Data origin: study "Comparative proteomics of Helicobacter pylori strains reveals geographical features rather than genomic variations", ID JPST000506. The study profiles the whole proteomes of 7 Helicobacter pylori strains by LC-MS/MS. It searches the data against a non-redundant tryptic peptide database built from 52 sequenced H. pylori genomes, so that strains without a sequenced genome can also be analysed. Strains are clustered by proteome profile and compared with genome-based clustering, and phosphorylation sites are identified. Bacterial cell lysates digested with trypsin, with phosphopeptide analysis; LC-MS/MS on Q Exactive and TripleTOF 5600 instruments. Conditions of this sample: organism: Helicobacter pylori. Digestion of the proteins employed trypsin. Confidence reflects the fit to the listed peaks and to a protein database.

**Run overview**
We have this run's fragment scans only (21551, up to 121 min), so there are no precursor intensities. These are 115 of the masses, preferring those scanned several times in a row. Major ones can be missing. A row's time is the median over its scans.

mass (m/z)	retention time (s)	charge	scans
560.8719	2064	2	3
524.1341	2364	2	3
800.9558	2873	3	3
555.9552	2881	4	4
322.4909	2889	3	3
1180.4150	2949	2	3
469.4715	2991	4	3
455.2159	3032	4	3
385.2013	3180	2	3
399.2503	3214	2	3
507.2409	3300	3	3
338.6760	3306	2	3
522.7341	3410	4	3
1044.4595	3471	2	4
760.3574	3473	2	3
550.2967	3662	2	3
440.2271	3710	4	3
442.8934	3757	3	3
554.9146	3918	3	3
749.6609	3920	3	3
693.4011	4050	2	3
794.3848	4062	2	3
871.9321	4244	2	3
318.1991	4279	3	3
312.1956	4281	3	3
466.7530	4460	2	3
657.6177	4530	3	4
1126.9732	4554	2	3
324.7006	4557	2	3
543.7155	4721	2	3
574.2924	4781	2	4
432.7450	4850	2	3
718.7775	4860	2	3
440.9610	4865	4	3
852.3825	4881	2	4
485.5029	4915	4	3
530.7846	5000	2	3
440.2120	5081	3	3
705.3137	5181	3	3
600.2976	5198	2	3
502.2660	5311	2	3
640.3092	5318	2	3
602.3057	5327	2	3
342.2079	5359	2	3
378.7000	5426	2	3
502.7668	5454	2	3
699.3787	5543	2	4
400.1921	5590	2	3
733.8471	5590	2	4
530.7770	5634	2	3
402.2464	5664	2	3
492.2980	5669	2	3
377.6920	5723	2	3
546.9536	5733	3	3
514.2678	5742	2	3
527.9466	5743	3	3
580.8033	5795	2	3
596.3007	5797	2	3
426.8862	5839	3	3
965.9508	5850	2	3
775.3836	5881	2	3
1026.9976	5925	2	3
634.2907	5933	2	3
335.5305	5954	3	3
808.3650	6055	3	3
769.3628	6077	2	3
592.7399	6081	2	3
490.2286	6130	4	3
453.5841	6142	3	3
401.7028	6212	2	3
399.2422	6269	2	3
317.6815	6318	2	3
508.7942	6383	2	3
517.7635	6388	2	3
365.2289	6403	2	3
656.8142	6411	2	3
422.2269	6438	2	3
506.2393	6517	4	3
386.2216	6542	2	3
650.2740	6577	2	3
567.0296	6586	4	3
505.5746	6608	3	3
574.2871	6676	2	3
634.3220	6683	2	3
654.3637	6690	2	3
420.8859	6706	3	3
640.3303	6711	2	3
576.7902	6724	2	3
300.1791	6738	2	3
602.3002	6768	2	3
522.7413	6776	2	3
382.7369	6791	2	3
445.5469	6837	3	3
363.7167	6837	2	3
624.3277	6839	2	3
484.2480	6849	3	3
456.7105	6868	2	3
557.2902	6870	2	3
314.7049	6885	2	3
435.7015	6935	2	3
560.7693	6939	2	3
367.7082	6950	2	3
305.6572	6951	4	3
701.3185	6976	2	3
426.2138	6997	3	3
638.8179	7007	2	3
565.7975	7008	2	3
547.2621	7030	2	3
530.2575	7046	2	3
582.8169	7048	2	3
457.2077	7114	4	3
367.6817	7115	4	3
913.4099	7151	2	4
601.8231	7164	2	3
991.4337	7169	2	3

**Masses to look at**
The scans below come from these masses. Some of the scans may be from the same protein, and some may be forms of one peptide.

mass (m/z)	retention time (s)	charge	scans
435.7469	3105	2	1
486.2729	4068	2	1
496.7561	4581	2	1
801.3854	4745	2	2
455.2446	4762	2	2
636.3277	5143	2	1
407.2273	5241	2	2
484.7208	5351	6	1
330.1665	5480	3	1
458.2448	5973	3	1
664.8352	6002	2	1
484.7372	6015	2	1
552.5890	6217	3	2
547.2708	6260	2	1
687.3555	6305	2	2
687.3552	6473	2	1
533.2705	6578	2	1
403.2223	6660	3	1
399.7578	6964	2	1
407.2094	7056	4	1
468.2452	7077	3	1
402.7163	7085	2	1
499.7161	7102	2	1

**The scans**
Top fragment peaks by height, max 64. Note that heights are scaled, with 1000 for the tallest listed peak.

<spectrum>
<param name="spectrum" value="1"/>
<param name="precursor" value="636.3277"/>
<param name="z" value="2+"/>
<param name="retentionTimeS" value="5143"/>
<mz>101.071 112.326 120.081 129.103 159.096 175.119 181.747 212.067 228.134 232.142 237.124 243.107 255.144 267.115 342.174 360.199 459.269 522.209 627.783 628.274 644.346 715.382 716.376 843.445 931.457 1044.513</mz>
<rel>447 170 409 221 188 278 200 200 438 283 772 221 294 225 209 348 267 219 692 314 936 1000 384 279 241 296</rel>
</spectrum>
Putative peptide: INSNQANAVQGR
Match confidence: near certain
Annotated peaks:
175.12  y1
232.14  y2
360.20  y3
459.27  y4
644.35  y6
715.38  y7
843.45  y8
1044.51  y10
228.13  b2
243.11  internal NQ
101.07  Imm-Q

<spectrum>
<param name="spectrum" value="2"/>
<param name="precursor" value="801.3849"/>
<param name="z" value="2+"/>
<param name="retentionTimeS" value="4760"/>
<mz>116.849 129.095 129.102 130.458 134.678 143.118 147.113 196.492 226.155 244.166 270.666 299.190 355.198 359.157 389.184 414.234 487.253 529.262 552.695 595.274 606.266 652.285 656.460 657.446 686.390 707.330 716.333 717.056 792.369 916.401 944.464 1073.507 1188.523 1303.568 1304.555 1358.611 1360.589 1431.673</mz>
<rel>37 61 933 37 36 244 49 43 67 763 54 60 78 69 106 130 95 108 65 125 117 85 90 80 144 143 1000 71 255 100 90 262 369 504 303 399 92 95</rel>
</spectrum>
Putative peptide: AVKDDEEEAKNEPK
Match confidence: near certain
Annotated peaks:
147.11  y1
244.17  y2
487.25  y4
686.39  y6
944.46  y8
1073.51  y9
1188.52  y10
1303.57  y11
652.29  y11(2+)
1431.67  y12
716.33  y12(2+)
414.23  b4
529.26  b5
916.40  b8
1358.61  b12
129.10  y1-H2O
226.16  y2-H2O
355.20  y3-H2O
707.33  y12-H2O(2+)
143.12  a2
792.37  p-H2O(2+)
359.16  internal KDD

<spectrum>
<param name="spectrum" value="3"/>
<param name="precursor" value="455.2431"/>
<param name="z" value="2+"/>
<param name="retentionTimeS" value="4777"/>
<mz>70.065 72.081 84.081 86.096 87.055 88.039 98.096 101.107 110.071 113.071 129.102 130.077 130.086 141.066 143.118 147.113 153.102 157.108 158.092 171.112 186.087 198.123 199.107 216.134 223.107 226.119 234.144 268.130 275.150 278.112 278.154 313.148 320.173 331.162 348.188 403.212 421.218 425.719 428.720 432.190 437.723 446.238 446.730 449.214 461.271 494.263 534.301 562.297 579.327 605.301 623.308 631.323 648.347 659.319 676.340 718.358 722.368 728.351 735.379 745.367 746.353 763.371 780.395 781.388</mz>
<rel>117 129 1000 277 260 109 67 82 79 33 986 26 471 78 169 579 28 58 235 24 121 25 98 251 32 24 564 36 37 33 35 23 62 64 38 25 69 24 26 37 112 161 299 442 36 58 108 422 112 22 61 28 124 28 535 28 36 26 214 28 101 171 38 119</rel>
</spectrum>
Putative peptide: RYELNSK
Match confidence: near certain
Annotated peaks:
147.11  y1
234.14  y2
348.19  y3
461.27  y4
320.17  b2
449.21  b3
562.30  b4
676.34  b5
763.37  b6
129.10  y1-H2O
130.09  y1-NH3
216.13  y2-H2O
331.16  y3-NH3
432.19  b3-NH3
659.32  b5-NH3
745.37  b6-H2O
421.22  a3
534.30  a4
648.35  a5
735.38  a6
446.24  p-H2O(2+)
446.73  p-NH3(2+)
84.08  Imm-K-NH3
86.10  Imm-L/I
87.06  Imm-N
101.11  Imm-K

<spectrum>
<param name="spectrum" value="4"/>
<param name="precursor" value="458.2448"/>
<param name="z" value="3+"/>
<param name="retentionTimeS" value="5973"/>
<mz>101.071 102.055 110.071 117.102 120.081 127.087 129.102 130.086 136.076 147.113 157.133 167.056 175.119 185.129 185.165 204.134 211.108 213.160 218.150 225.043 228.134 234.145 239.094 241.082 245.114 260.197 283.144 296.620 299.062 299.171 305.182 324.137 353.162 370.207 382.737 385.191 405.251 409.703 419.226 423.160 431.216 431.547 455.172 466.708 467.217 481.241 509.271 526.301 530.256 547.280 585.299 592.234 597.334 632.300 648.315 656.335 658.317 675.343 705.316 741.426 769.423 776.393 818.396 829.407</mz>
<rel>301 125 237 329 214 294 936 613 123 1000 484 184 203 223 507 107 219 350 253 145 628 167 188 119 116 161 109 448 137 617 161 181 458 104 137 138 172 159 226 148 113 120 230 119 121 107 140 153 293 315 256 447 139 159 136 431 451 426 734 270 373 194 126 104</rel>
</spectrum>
Putative peptide: VQALNATQQNSAK
Match confidence: near certain
Annotated peaks:
147.11  y1
218.15  y2
305.18  y3
419.23  y4
547.28  y5
675.34  y6
776.39  y7
481.24  y9(2+)
228.13  b2
299.17  b3
526.30  b5
597.33  b6
129.10  y1-H2O
130.09  y1-NH3
530.26  y5-NH3
658.32  y6-NH3
829.41  y8-H2O
211.11  b2-NH3
509.27  b5-NH3
370.21  internal ALNA
101.07  Imm-Q

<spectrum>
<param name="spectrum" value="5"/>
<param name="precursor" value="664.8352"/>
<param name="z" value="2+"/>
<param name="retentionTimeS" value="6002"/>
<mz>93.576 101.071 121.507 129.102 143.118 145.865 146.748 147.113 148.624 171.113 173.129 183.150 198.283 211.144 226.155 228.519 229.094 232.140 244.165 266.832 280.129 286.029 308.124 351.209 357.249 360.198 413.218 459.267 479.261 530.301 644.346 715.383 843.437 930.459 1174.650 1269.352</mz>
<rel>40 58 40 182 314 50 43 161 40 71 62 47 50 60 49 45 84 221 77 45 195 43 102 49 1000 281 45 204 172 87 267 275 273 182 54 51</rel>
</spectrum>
Compared with scan 1, the neutral mass is about 57.01 Da heavier. The peaks in common include scan 1's y2, y3, y4, y6, y7 and y8.
Putative peptide: GINSNQANAVQGR
Match confidence: near certain
Annotated peaks:
232.14  y2
360.20  y3
459.27  y4
530.30  y5
644.35  y6
715.38  y7
843.44  y8
171.11  b2
143.12  a2
101.07  Imm-Q

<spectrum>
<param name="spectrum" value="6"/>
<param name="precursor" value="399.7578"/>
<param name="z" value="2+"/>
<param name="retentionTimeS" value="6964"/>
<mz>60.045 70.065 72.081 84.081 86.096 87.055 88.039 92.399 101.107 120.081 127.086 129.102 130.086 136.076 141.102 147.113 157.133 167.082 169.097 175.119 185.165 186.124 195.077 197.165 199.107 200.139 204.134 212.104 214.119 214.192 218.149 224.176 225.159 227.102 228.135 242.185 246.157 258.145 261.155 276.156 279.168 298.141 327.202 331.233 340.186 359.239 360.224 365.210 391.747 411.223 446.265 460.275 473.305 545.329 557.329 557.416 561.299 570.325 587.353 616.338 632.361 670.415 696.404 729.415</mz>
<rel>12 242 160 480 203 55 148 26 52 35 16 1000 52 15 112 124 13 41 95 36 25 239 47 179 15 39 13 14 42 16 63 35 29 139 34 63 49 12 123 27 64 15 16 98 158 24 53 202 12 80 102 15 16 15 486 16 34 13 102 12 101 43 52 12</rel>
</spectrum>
Putative peptide: KIPELAK
Match confidence: near certain
Annotated peaks:
147.11  y1
218.15  y2
331.23  y3
460.28  y4
557.33  y5
279.17  y5(2+)
670.42  y6
242.19  b2
129.10  y1-H2O
130.09  y1-NH3
200.14  y2-H2O
224.18  b2-H2O
225.16  b2-NH3
101.11  a1
214.19  a2
340.19  internal IPE
411.22  internal PELA
70.07  Imm-P
84.08  Imm-K-NH3
86.10  Imm-L/I

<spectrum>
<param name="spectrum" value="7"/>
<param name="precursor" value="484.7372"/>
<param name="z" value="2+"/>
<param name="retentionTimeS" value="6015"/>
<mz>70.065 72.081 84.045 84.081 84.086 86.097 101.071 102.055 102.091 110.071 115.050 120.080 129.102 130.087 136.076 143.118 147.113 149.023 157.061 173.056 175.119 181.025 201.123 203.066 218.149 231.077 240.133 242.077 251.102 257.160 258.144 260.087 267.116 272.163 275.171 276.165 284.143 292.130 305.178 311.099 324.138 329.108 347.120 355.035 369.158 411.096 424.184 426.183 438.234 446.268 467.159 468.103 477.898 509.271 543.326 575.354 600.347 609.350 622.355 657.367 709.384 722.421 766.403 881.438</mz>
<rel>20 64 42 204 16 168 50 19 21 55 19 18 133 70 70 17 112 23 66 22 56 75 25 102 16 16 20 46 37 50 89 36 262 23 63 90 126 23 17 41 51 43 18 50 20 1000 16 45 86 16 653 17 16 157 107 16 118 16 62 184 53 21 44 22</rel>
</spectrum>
Putative peptide: SN(+0.98)GSIAYQK
Match confidence: near certain
Annotated peaks:
147.11  y1
275.17  y2
438.23  y3
509.27  y4
622.36  y5
709.38  y6
766.40  y7
881.44  y8
203.07  b2
260.09  b3
347.12  b4
129.10  y1-H2O
130.09  y1-NH3
257.16  y2-H2O
258.14  y2-NH3
242.08  b3-H2O
329.11  b4-H2O
84.05  Imm-Q-NH3
84.08  Imm-K-NH3
86.10  Imm-L/I
101.07  Imm-Q
136.08  Imm-Y

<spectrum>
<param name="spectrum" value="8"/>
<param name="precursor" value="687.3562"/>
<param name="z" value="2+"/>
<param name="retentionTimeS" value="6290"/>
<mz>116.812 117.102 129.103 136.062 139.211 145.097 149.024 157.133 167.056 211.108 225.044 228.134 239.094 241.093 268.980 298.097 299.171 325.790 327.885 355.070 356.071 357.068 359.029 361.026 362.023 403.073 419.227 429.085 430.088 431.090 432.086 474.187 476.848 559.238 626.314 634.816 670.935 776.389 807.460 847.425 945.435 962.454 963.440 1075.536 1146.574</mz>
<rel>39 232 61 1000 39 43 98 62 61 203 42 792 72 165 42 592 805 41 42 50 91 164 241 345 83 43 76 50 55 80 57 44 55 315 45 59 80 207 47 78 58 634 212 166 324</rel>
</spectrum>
Against scan 4, the neutral mass is about 0.99 Da heavier. Shared peaks include that scan's b2, b3, y4 and y7.
Putative peptide: VQALN(+0.98)ATQQNSAK
Match confidence: near certain
Annotated peaks:
419.23  y4
776.39  y7
847.43  y8
962.45  y9
1075.54  y10
1146.57  y11
228.13  b2
299.17  b3
129.10  y1-H2O
945.44  y9-NH3
211.11  b2-NH3

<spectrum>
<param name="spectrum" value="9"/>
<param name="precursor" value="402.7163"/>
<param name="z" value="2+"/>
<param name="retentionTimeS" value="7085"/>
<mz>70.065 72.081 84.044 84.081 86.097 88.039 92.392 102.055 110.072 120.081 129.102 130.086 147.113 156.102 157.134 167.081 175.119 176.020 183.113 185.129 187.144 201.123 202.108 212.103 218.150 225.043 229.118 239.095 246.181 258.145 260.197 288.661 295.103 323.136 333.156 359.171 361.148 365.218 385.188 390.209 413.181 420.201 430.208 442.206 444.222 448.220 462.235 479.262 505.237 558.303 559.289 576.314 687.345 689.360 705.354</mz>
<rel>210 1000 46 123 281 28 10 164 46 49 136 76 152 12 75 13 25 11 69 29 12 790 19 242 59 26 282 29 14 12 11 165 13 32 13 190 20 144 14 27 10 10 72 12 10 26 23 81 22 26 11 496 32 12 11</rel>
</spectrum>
Putative peptide: VEPNFAK
Match confidence: near certain
Annotated peaks:
147.11  y1
218.15  y2
365.22  y3
479.26  y4
576.31  y5
288.66  y5(2+)
705.35  y6
229.12  b2
129.10  y1-H2O
130.09  y1-NH3
462.24  y4-NH3
559.29  y5-NH3
687.35  y6-H2O
201.12  a2
212.10  internal PN
333.16  internal NFA
359.17  internal PNF
430.21  internal PNFA
70.07  Imm-P
72.08  Imm-V
84.04  Imm-E-H2O
84.08  Imm-K-NH3
102.06  Imm-E
120.08  Imm-F

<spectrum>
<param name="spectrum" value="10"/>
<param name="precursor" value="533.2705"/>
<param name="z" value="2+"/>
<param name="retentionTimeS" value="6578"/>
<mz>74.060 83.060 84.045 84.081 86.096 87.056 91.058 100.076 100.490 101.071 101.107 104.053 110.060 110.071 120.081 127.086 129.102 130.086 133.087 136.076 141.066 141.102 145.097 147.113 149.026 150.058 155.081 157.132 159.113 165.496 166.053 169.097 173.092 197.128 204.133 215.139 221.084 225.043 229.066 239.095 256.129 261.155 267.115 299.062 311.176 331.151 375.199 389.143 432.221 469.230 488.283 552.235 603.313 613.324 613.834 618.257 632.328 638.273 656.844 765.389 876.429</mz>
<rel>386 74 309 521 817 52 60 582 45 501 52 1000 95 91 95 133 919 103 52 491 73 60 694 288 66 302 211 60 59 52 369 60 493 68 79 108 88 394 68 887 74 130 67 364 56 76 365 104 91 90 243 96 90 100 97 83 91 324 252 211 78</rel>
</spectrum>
Putative peptide: ATQNYLNNK
Match confidence: very likely
Annotated peaks:
147.11  y1
261.16  y2
375.20  y3
488.28  y4
765.39  y6
173.09  b2
129.10  y1-H2O
130.09  y1-NH3
876.43  y7-NH3
155.08  b2-H2O
145.10  a2
74.06  Imm-T
84.05  Imm-Q-NH3
84.08  Imm-K-NH3
86.10  Imm-L/I
87.06  Imm-N
101.07  Imm-Q
101.11  Imm-K
136.08  Imm-Y

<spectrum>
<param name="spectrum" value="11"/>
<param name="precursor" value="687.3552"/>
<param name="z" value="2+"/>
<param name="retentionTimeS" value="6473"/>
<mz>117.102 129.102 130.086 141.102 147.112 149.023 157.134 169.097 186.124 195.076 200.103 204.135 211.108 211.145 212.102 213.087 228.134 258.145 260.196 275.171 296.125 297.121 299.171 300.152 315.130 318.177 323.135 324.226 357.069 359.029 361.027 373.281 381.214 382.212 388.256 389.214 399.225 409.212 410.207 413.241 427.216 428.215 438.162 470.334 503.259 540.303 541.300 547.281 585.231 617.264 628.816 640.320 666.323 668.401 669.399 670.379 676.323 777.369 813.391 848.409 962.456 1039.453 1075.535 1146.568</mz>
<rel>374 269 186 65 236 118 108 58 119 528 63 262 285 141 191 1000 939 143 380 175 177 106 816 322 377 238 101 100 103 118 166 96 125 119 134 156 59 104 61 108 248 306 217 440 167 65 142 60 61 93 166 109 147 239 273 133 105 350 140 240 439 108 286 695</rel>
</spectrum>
The same precursor as scan 8, but 3 min later. A modification may sit on another residue here, which would move the fragments between the two sites. Shared peaks include that scan's b2, b3, y9, y10 and y11.
Putative peptide: VQALNATQ(+0.98)QNSAK
Match confidence: very likely
Runners-up: VQALNATQQN(+0.98)SAK (long shot)
The fragments leave the site open.
Annotated peaks, taking the likeliest candidate:
147.11  y1
547.28  y5
676.32  y6
777.37  y7
848.41  y8
962.46  y9
1075.54  y10
1146.57  y11
228.13  b2
299.17  b3
129.10  y1-H2O
130.09  y1-NH3
628.82  y12-H2O(2+)
211.11  b2-NH3

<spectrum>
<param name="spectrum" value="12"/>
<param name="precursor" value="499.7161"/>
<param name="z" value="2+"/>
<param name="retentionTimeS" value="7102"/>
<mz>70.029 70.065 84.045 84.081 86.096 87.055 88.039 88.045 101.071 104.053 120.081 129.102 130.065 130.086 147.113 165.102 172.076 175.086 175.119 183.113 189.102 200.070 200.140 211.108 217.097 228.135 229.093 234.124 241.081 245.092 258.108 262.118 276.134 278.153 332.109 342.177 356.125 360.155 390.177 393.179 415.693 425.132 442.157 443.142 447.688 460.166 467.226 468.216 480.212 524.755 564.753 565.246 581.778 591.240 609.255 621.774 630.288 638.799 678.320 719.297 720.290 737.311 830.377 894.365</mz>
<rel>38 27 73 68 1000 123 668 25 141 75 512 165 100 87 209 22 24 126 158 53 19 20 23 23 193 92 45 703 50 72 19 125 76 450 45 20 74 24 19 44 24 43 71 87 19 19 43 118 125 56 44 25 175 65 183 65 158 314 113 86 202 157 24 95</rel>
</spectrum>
Putative peptide: NFQESDMK
Match confidence: near certain
Annotated peaks:
147.11  y1
278.15  y2
393.18  y3
480.21  y4
609.26  y5
737.31  y6
262.12  b2
390.18  b3
129.10  y1-H2O
130.09  y1-NH3
591.24  y5-H2O
719.30  y6-H2O
720.29  y6-NH3
360.16  y6-H2O(2+)
245.09  b2-NH3
87.06  a1
234.12  a2
258.11  internal QE
276.13  internal FQ
332.11  internal ESD
460.17  internal QESD
84.05  Imm-E-H2O
84.08  Imm-K-NH3
88.04  Imm-D
101.07  Imm-Q
104.05  Imm-M
120.08  Imm-F

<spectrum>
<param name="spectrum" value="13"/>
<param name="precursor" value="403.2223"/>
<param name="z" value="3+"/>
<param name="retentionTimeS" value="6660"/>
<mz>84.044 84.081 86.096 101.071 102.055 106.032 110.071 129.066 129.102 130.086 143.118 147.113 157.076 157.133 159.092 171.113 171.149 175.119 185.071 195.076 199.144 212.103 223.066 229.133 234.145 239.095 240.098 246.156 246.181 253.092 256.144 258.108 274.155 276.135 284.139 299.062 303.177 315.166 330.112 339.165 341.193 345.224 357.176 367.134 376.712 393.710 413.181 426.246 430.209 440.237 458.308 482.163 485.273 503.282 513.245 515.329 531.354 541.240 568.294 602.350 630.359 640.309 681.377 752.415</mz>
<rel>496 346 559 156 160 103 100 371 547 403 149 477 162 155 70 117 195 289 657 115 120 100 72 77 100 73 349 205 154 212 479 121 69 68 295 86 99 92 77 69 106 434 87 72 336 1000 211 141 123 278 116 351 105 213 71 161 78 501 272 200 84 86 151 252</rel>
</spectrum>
Putative peptide: EQVVALQHQR
Match confidence: near certain
Annotated peaks:
175.12  y1
303.18  y2
440.24  y3
568.29  y4
681.38  y5
341.19  y5(2+)
752.42  y6
376.71  y6(2+)
426.25  y7(2+)
258.11  b2
357.18  b3
276.14  y4-NH3(2+)
240.10  b2-H2O
339.17  b3-H2O
102.06  a1
84.04  Imm-E-H2O
86.10  Imm-L/I
101.07  Imm-Q
110.07  Imm-H

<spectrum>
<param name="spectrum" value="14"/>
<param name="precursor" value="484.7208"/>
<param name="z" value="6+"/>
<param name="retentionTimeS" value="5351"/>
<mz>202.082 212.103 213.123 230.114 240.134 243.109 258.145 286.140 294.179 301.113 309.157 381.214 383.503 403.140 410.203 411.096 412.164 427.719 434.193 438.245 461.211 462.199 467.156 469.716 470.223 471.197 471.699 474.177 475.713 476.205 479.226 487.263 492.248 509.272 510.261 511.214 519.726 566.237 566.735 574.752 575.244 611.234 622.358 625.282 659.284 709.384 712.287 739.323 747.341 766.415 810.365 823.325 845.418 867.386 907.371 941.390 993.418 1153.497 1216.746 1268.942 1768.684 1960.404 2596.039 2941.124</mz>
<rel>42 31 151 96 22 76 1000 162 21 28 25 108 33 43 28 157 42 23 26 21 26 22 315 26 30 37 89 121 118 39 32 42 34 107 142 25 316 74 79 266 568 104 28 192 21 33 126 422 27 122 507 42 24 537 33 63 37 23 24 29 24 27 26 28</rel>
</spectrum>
Putative peptide: unknown

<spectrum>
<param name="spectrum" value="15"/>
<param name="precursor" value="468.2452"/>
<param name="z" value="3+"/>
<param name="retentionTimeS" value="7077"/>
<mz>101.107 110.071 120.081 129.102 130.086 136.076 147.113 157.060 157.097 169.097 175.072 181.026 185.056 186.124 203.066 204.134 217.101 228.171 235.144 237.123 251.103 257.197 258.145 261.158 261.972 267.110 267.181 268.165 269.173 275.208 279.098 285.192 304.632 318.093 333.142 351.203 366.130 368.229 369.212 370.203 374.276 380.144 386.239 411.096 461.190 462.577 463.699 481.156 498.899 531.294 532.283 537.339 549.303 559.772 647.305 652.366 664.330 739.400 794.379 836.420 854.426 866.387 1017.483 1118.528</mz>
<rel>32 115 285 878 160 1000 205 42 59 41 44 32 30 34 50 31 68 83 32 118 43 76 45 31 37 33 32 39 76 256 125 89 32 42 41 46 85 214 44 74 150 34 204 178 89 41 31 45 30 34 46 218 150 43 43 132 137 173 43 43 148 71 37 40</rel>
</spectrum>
Putative peptide: KGVTYDSDYVKK
Match confidence: near certain
Annotated peaks:
147.11  y1
275.21  y2
374.28  y3
537.34  y4
269.17  y4(2+)
652.37  y5
739.40  y6
370.20  y6(2+)
854.43  y7
1017.48  y8
1118.53  y9
559.77  y9(2+)
186.12  b2
285.19  b3
386.24  b4
549.30  b5
664.33  b6
866.39  b8
129.10  y1-H2O
130.09  y1-NH3
836.42  y7-H2O
169.10  b2-NH3
267.18  b3-H2O
268.17  b3-NH3
368.23  b4-H2O
369.21  b4-NH3
531.29  b5-H2O
647.31  b6-NH3
101.11  a1
257.20  a3
157.10  internal GV
175.07  internal DS-CO
185.06  internal DS-H2O
203.07  internal DS
228.17  internal VK
251.10  internal YD-CO
258.15  internal GVT
279.10  internal YD
318.09  internal DSD
366.13  internal YDS
380.14  internal TYD
481.16  internal YDSD
136.08  Imm-Y

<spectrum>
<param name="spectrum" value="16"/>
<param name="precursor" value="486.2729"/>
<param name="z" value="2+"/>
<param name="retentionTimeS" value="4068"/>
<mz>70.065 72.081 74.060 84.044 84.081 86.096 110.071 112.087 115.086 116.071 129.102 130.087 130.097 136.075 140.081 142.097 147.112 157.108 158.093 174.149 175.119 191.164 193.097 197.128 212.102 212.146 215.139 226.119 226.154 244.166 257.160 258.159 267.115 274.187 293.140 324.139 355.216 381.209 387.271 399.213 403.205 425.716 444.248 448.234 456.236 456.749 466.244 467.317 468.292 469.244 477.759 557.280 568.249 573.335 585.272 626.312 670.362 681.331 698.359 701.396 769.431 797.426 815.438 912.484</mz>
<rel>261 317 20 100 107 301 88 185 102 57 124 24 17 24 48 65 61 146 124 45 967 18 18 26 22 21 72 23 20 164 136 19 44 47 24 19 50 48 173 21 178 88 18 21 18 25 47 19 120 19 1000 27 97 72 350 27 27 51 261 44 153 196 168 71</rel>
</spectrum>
Putative peptide: RNQGEIVR
Match confidence: near certain
Annotated peaks:
175.12  y1
274.19  y2
387.27  y3
573.34  y5
701.40  y6
815.44  y7
399.21  b3
456.24  b4
585.27  b5
293.14  b5(2+)
698.36  b6
797.43  b7
157.11  y1-H2O
158.09  y1-NH3
257.16  y2-NH3
568.25  b5-NH3
681.33  b6-NH3
557.28  a5
670.36  a6
769.43  a7
477.76  p-NH3(2+)
72.08  Imm-V
84.04  Imm-E-H2O
86.10  Imm-L/I
112.09  Imm-R-NH3

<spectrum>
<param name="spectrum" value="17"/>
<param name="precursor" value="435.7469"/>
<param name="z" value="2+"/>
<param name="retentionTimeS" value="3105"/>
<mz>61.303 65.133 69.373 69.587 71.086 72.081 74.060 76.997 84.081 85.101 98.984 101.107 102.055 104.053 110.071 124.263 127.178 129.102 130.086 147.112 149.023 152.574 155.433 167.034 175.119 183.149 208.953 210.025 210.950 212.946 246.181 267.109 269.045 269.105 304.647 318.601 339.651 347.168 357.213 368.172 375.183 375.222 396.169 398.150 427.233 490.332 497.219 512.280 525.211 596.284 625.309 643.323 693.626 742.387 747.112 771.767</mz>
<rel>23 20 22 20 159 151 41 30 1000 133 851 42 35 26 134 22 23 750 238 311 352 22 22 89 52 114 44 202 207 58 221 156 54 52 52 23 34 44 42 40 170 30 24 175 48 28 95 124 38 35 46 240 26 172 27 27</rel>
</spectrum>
Putative peptide: KVMHEVK
Match confidence: near certain
Annotated peaks:
147.11  y1
246.18  y2
375.22  y3
512.28  y4
643.32  y5
742.39  y6
625.31  b5
129.10  y1-H2O
130.09  y1-NH3
357.21  y3-H2O
304.65  b5-NH3(2+)
101.11  a1
427.23  p-NH3(2+)
368.17  internal VMH
398.15  internal MHE
497.22  internal VMHE
72.08  Imm-V
84.08  Imm-K-NH3
102.06  Imm-E
104.05  Imm-M
110.07  Imm-H

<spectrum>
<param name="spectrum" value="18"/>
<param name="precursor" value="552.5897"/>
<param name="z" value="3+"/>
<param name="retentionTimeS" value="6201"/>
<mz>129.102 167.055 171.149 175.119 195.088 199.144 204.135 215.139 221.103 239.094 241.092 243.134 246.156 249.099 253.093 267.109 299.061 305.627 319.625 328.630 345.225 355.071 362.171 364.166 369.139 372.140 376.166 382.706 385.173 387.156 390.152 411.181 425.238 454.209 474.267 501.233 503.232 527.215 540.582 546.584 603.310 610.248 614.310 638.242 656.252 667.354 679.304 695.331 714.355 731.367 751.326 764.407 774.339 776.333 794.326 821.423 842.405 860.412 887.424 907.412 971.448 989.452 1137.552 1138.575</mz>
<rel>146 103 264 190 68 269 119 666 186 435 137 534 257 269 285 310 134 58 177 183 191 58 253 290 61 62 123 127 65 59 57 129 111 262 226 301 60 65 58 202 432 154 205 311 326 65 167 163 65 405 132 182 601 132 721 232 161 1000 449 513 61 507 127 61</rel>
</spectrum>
Putative peptide: EHHDHIIC(+57.02)LHC(+57.02)GK
Match confidence: near certain
Annotated peaks:
204.14  y2
364.17  y3
614.31  y5
774.34  y6
887.42  y7
695.33  y11(2+)
267.11  b2
656.25  b5
328.63  b5(2+)
385.17  b6(2+)
129.10  y1-H2O
249.10  b2-H2O
638.24  b5-H2O
319.63  b5-H2O(2+)
751.33  b6-H2O
546.58  p-H2O(3+)
390.15  internal HHD
411.18  internal C(+57.02)LH
527.22  internal HHDH
Likely also present: IEEQEEVAR, 2+, precursor 551.77. Ions: y1 175.12, b2 243.13, y2 246.16, y3 345.23, y4 474.27, y5 603.31, y6 731.37, y7 860.41, y8 989.45

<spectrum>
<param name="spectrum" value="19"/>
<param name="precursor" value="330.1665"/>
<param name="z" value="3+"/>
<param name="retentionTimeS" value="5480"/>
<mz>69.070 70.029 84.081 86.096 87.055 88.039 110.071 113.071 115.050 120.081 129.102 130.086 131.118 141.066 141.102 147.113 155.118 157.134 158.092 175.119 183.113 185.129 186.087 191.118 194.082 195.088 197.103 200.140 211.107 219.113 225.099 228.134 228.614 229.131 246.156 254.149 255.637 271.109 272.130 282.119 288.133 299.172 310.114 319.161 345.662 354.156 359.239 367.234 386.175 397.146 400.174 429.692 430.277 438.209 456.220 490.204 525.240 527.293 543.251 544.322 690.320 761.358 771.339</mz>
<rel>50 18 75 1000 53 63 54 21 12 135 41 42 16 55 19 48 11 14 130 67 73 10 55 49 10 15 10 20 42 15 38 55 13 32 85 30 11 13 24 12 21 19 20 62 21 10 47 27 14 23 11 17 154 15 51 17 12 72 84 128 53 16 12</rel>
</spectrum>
Putative peptide: INAFSHGDK
Match confidence: near certain
Annotated peaks:
147.11  y1
319.16  y3
456.22  y4
228.61  y4(2+)
543.25  y5
272.13  y5(2+)
690.32  y6
345.66  y6(2+)
761.36  y7
438.21  y8(2+)
228.13  b2
299.17  b3
129.10  y1-H2O
130.09  y1-NH3
525.24  y5-H2O
429.69  y8-NH3(2+)
211.11  b2-NH3
200.14  a2
158.09  internal NA-CO
186.09  internal NA
191.12  internal AF-CO
195.09  internal HG
197.10  internal SH-CO
219.11  internal AF
225.10  internal SH
282.12  internal SHG
310.11  internal HGD
397.15  internal SHGD
84.08  Imm-K-NH3
86.10  Imm-L/I
87.06  Imm-N
88.04  Imm-D
110.07  Imm-H
120.08  Imm-F

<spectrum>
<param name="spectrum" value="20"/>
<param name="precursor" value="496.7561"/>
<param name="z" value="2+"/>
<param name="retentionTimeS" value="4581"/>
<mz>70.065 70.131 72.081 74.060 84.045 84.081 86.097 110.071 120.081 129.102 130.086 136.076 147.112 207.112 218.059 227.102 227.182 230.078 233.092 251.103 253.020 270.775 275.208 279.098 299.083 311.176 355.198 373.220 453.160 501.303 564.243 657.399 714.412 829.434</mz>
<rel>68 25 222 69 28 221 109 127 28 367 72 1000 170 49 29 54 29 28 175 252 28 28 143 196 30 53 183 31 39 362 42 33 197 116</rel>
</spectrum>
Putative peptide: YDGGVPEKK
Match confidence: near certain
Annotated peaks:
147.11  y1
275.21  y2
501.30  y4
657.40  y6
714.41  y7
829.43  y8
279.10  b2
129.10  y1-H2O
130.09  y1-NH3
251.10  a2
227.10  internal PE
230.08  internal DGG
355.20  internal PEK
70.07  Imm-P
72.08  Imm-V
84.05  Imm-E-H2O
84.08  Imm-K-NH3
136.08  Imm-Y

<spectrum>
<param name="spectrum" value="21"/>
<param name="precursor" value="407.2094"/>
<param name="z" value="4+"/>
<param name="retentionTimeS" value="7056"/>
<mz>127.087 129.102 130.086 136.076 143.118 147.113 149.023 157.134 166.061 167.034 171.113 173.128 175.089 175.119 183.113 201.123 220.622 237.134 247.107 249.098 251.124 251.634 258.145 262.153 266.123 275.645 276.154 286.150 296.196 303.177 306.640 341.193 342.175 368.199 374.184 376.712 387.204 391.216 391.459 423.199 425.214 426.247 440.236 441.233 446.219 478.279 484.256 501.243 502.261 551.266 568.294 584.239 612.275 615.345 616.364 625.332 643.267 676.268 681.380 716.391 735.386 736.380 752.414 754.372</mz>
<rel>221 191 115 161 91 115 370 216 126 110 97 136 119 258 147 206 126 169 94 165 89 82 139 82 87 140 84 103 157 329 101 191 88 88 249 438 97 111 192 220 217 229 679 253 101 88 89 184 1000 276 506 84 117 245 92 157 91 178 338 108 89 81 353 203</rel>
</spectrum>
Relative to scan 13, this peptide measures about 418.16 Da heavier. Shared peaks include that scan's y2, y3, y4, y5, y5(2+), y6, y6(2+) and y7(2+). Shifted by that mass: that scan's b2 to 676.27 (b5 here).
Putative peptide: M(+15.99)DREQVVALQHQR
Match confidence: near certain
Annotated peaks:
175.12  y1
303.18  y2
440.24  y3
220.62  y3(2+)
568.29  y4
681.38  y5
341.19  y5(2+)
752.41  y6
376.71  y6(2+)
426.25  y7(2+)
676.27  b5
286.15  y2-NH3
551.27  y4-NH3
735.39  y6-NH3
368.20  y6-NH3(2+)
612.28  b5-CH4SO

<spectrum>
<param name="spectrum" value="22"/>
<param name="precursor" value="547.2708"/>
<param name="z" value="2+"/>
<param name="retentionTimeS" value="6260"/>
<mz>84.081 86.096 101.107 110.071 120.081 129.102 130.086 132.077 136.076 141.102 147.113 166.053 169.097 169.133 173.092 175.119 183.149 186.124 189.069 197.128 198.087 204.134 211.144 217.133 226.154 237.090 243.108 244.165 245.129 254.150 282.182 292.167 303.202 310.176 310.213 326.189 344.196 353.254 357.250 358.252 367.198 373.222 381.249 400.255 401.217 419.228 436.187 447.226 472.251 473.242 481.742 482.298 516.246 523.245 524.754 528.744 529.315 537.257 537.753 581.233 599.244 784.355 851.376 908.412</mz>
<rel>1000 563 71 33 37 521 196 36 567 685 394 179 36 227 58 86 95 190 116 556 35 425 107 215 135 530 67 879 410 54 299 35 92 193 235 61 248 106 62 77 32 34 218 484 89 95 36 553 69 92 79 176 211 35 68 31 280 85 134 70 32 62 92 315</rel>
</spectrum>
Putative peptide: K(+57.02)GGGYTYYK
Match confidence: toss-up
Runners-up: (+57.02)-KGGGYTYYK (long shot)
The fragments leave the site open.
Annotated peaks, taking the likeliest candidate:
147.11  y1
310.18  y2
473.24  y3
851.38  y7
908.41  y8
784.36  b7
129.10  y1-H2O
130.09  y1-NH3
292.17  y2-H2O
84.08  Imm-K-NH3
101.11  Imm-K
136.08  Imm-Y

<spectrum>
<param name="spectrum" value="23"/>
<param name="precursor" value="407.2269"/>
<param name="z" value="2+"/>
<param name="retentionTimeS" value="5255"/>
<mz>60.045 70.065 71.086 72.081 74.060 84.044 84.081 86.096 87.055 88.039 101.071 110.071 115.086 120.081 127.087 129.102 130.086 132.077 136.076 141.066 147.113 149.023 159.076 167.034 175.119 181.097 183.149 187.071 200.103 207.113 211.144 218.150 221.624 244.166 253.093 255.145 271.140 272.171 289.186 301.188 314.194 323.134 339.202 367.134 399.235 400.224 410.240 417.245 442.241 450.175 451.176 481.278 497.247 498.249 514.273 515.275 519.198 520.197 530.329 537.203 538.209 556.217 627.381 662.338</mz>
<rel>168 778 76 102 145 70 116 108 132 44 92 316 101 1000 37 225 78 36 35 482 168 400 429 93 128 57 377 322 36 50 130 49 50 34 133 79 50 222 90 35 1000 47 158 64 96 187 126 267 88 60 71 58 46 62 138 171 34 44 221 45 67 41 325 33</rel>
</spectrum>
Putative peptide: ADPIQAAK
Match confidence: near certain
Annotated peaks:
147.11  y1
218.15  y2
289.19  y3
417.25  y4
530.33  y5
627.38  y6
314.19  y6(2+)
187.07  b2
129.10  y1-H2O
130.09  y1-NH3
399.24  y4-H2O
159.08  a2
271.14  internal QAA
339.20  internal PIQ
410.24  internal PIQA
481.28  internal PIQAA
70.07  Imm-P
84.04  Imm-Q-NH3
84.08  Imm-K-NH3
86.10  Imm-L/I
88.04  Imm-D
101.07  Imm-Q

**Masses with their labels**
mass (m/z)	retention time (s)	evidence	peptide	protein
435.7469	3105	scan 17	KVMHEVK	frxA
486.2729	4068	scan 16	RNQGEIVR	ppk
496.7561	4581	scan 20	YDGGVPEKK	tlpB
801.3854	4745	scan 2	AVKDDEEEAKNEPK	tatA
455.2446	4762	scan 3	RYELNSK	ppk
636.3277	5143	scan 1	INSNQANAVQGR	Outer membrane protein (A0A1Q9JCE7)
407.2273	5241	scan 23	ADPIQAAK	Nickel-dependent hydrogenase large subunit (A0AAE7P6V7)
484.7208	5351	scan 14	no label	-
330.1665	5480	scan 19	INAFSHGDK	tlpB
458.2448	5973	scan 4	VQALNATQQNSAK	a variant or close relative of Disulfide isomerase (A0AB36S394)
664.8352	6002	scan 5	GINSNQANAVQGR	Outer membrane protein (A0A1Q9JCE7)
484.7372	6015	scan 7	SN(+0.98)GSIAYQK	ParA family protein (A0A1Q2PBS4)
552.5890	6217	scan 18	EHHDHIIC(+57.02)LHC(+57.02)GK	fur
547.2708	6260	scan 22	K(+57.02)GGGYTYYK (only a guess)	tlpB, if the peptide is right
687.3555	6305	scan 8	VQALN(+0.98)ATQQNSAK	a variant or close relative of Disulfide isomerase (A0AB36S394)
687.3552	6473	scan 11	VQALNATQ(+0.98)QNSAK (site uncertain)	a variant or close relative of Disulfide isomerase (A0AB36S394)
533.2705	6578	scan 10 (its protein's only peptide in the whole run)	ATQNYLNNK	site-specific DNA-methyltransferase (adenine-specific) (A0AAX0RK43) (rests on one peptide)
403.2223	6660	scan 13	EQVVALQHQR	frxA
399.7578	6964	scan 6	KIPELAK	tatA
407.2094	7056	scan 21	M(+15.99)DREQVVALQHQR	frxA
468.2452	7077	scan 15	KGVTYDSDYVKK	frxA
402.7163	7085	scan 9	VEPNFAK	Nickel-dependent hydrogenase large subunit (A0AAE7P6V7)
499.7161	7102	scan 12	NFQESDMK	frxA

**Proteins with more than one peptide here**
- Scans 1 and 5: 2 peptides of Outer membrane protein (BIZ48_06495, A0A1Q9JCE7). These scans cover residues 293-305 of its 518 residues.
- Scans 2 and 6: 2 peptides of Sec-independent protein translocase protein TatA (tatA, O25088). These scans cover residues 25-31 and 43-56 of its 79 residues.
- Scans 3 and 16: 2 peptides of Polyphosphate kinase (ppk, O25654). These scans cover residues 244-251 and 642-648 of its 675 residues.
- Scans 9 and 23: 2 peptides of Nickel-dependent hydrogenase large subunit (HG562_03740, A0AAE7P6V7). These scans cover residues 126-133 and 571-577 of its 578 residues.
- Scans 12, 13, 15, 17 and 21: 5 peptides of NADPH flavin oxidoreductase (frxA, V5SID4). These scans cover residues 1-13, 87-104 and 120-127 of its 218 residues.
- Scans 19 and 20: 2 peptides of Methyl-accepting chemotaxis protein TlpB (tlpB, A0A7K1NYX8). These scans cover residues 159-167 and 246-254 of its 565 residues. Scan 22 may belong here too.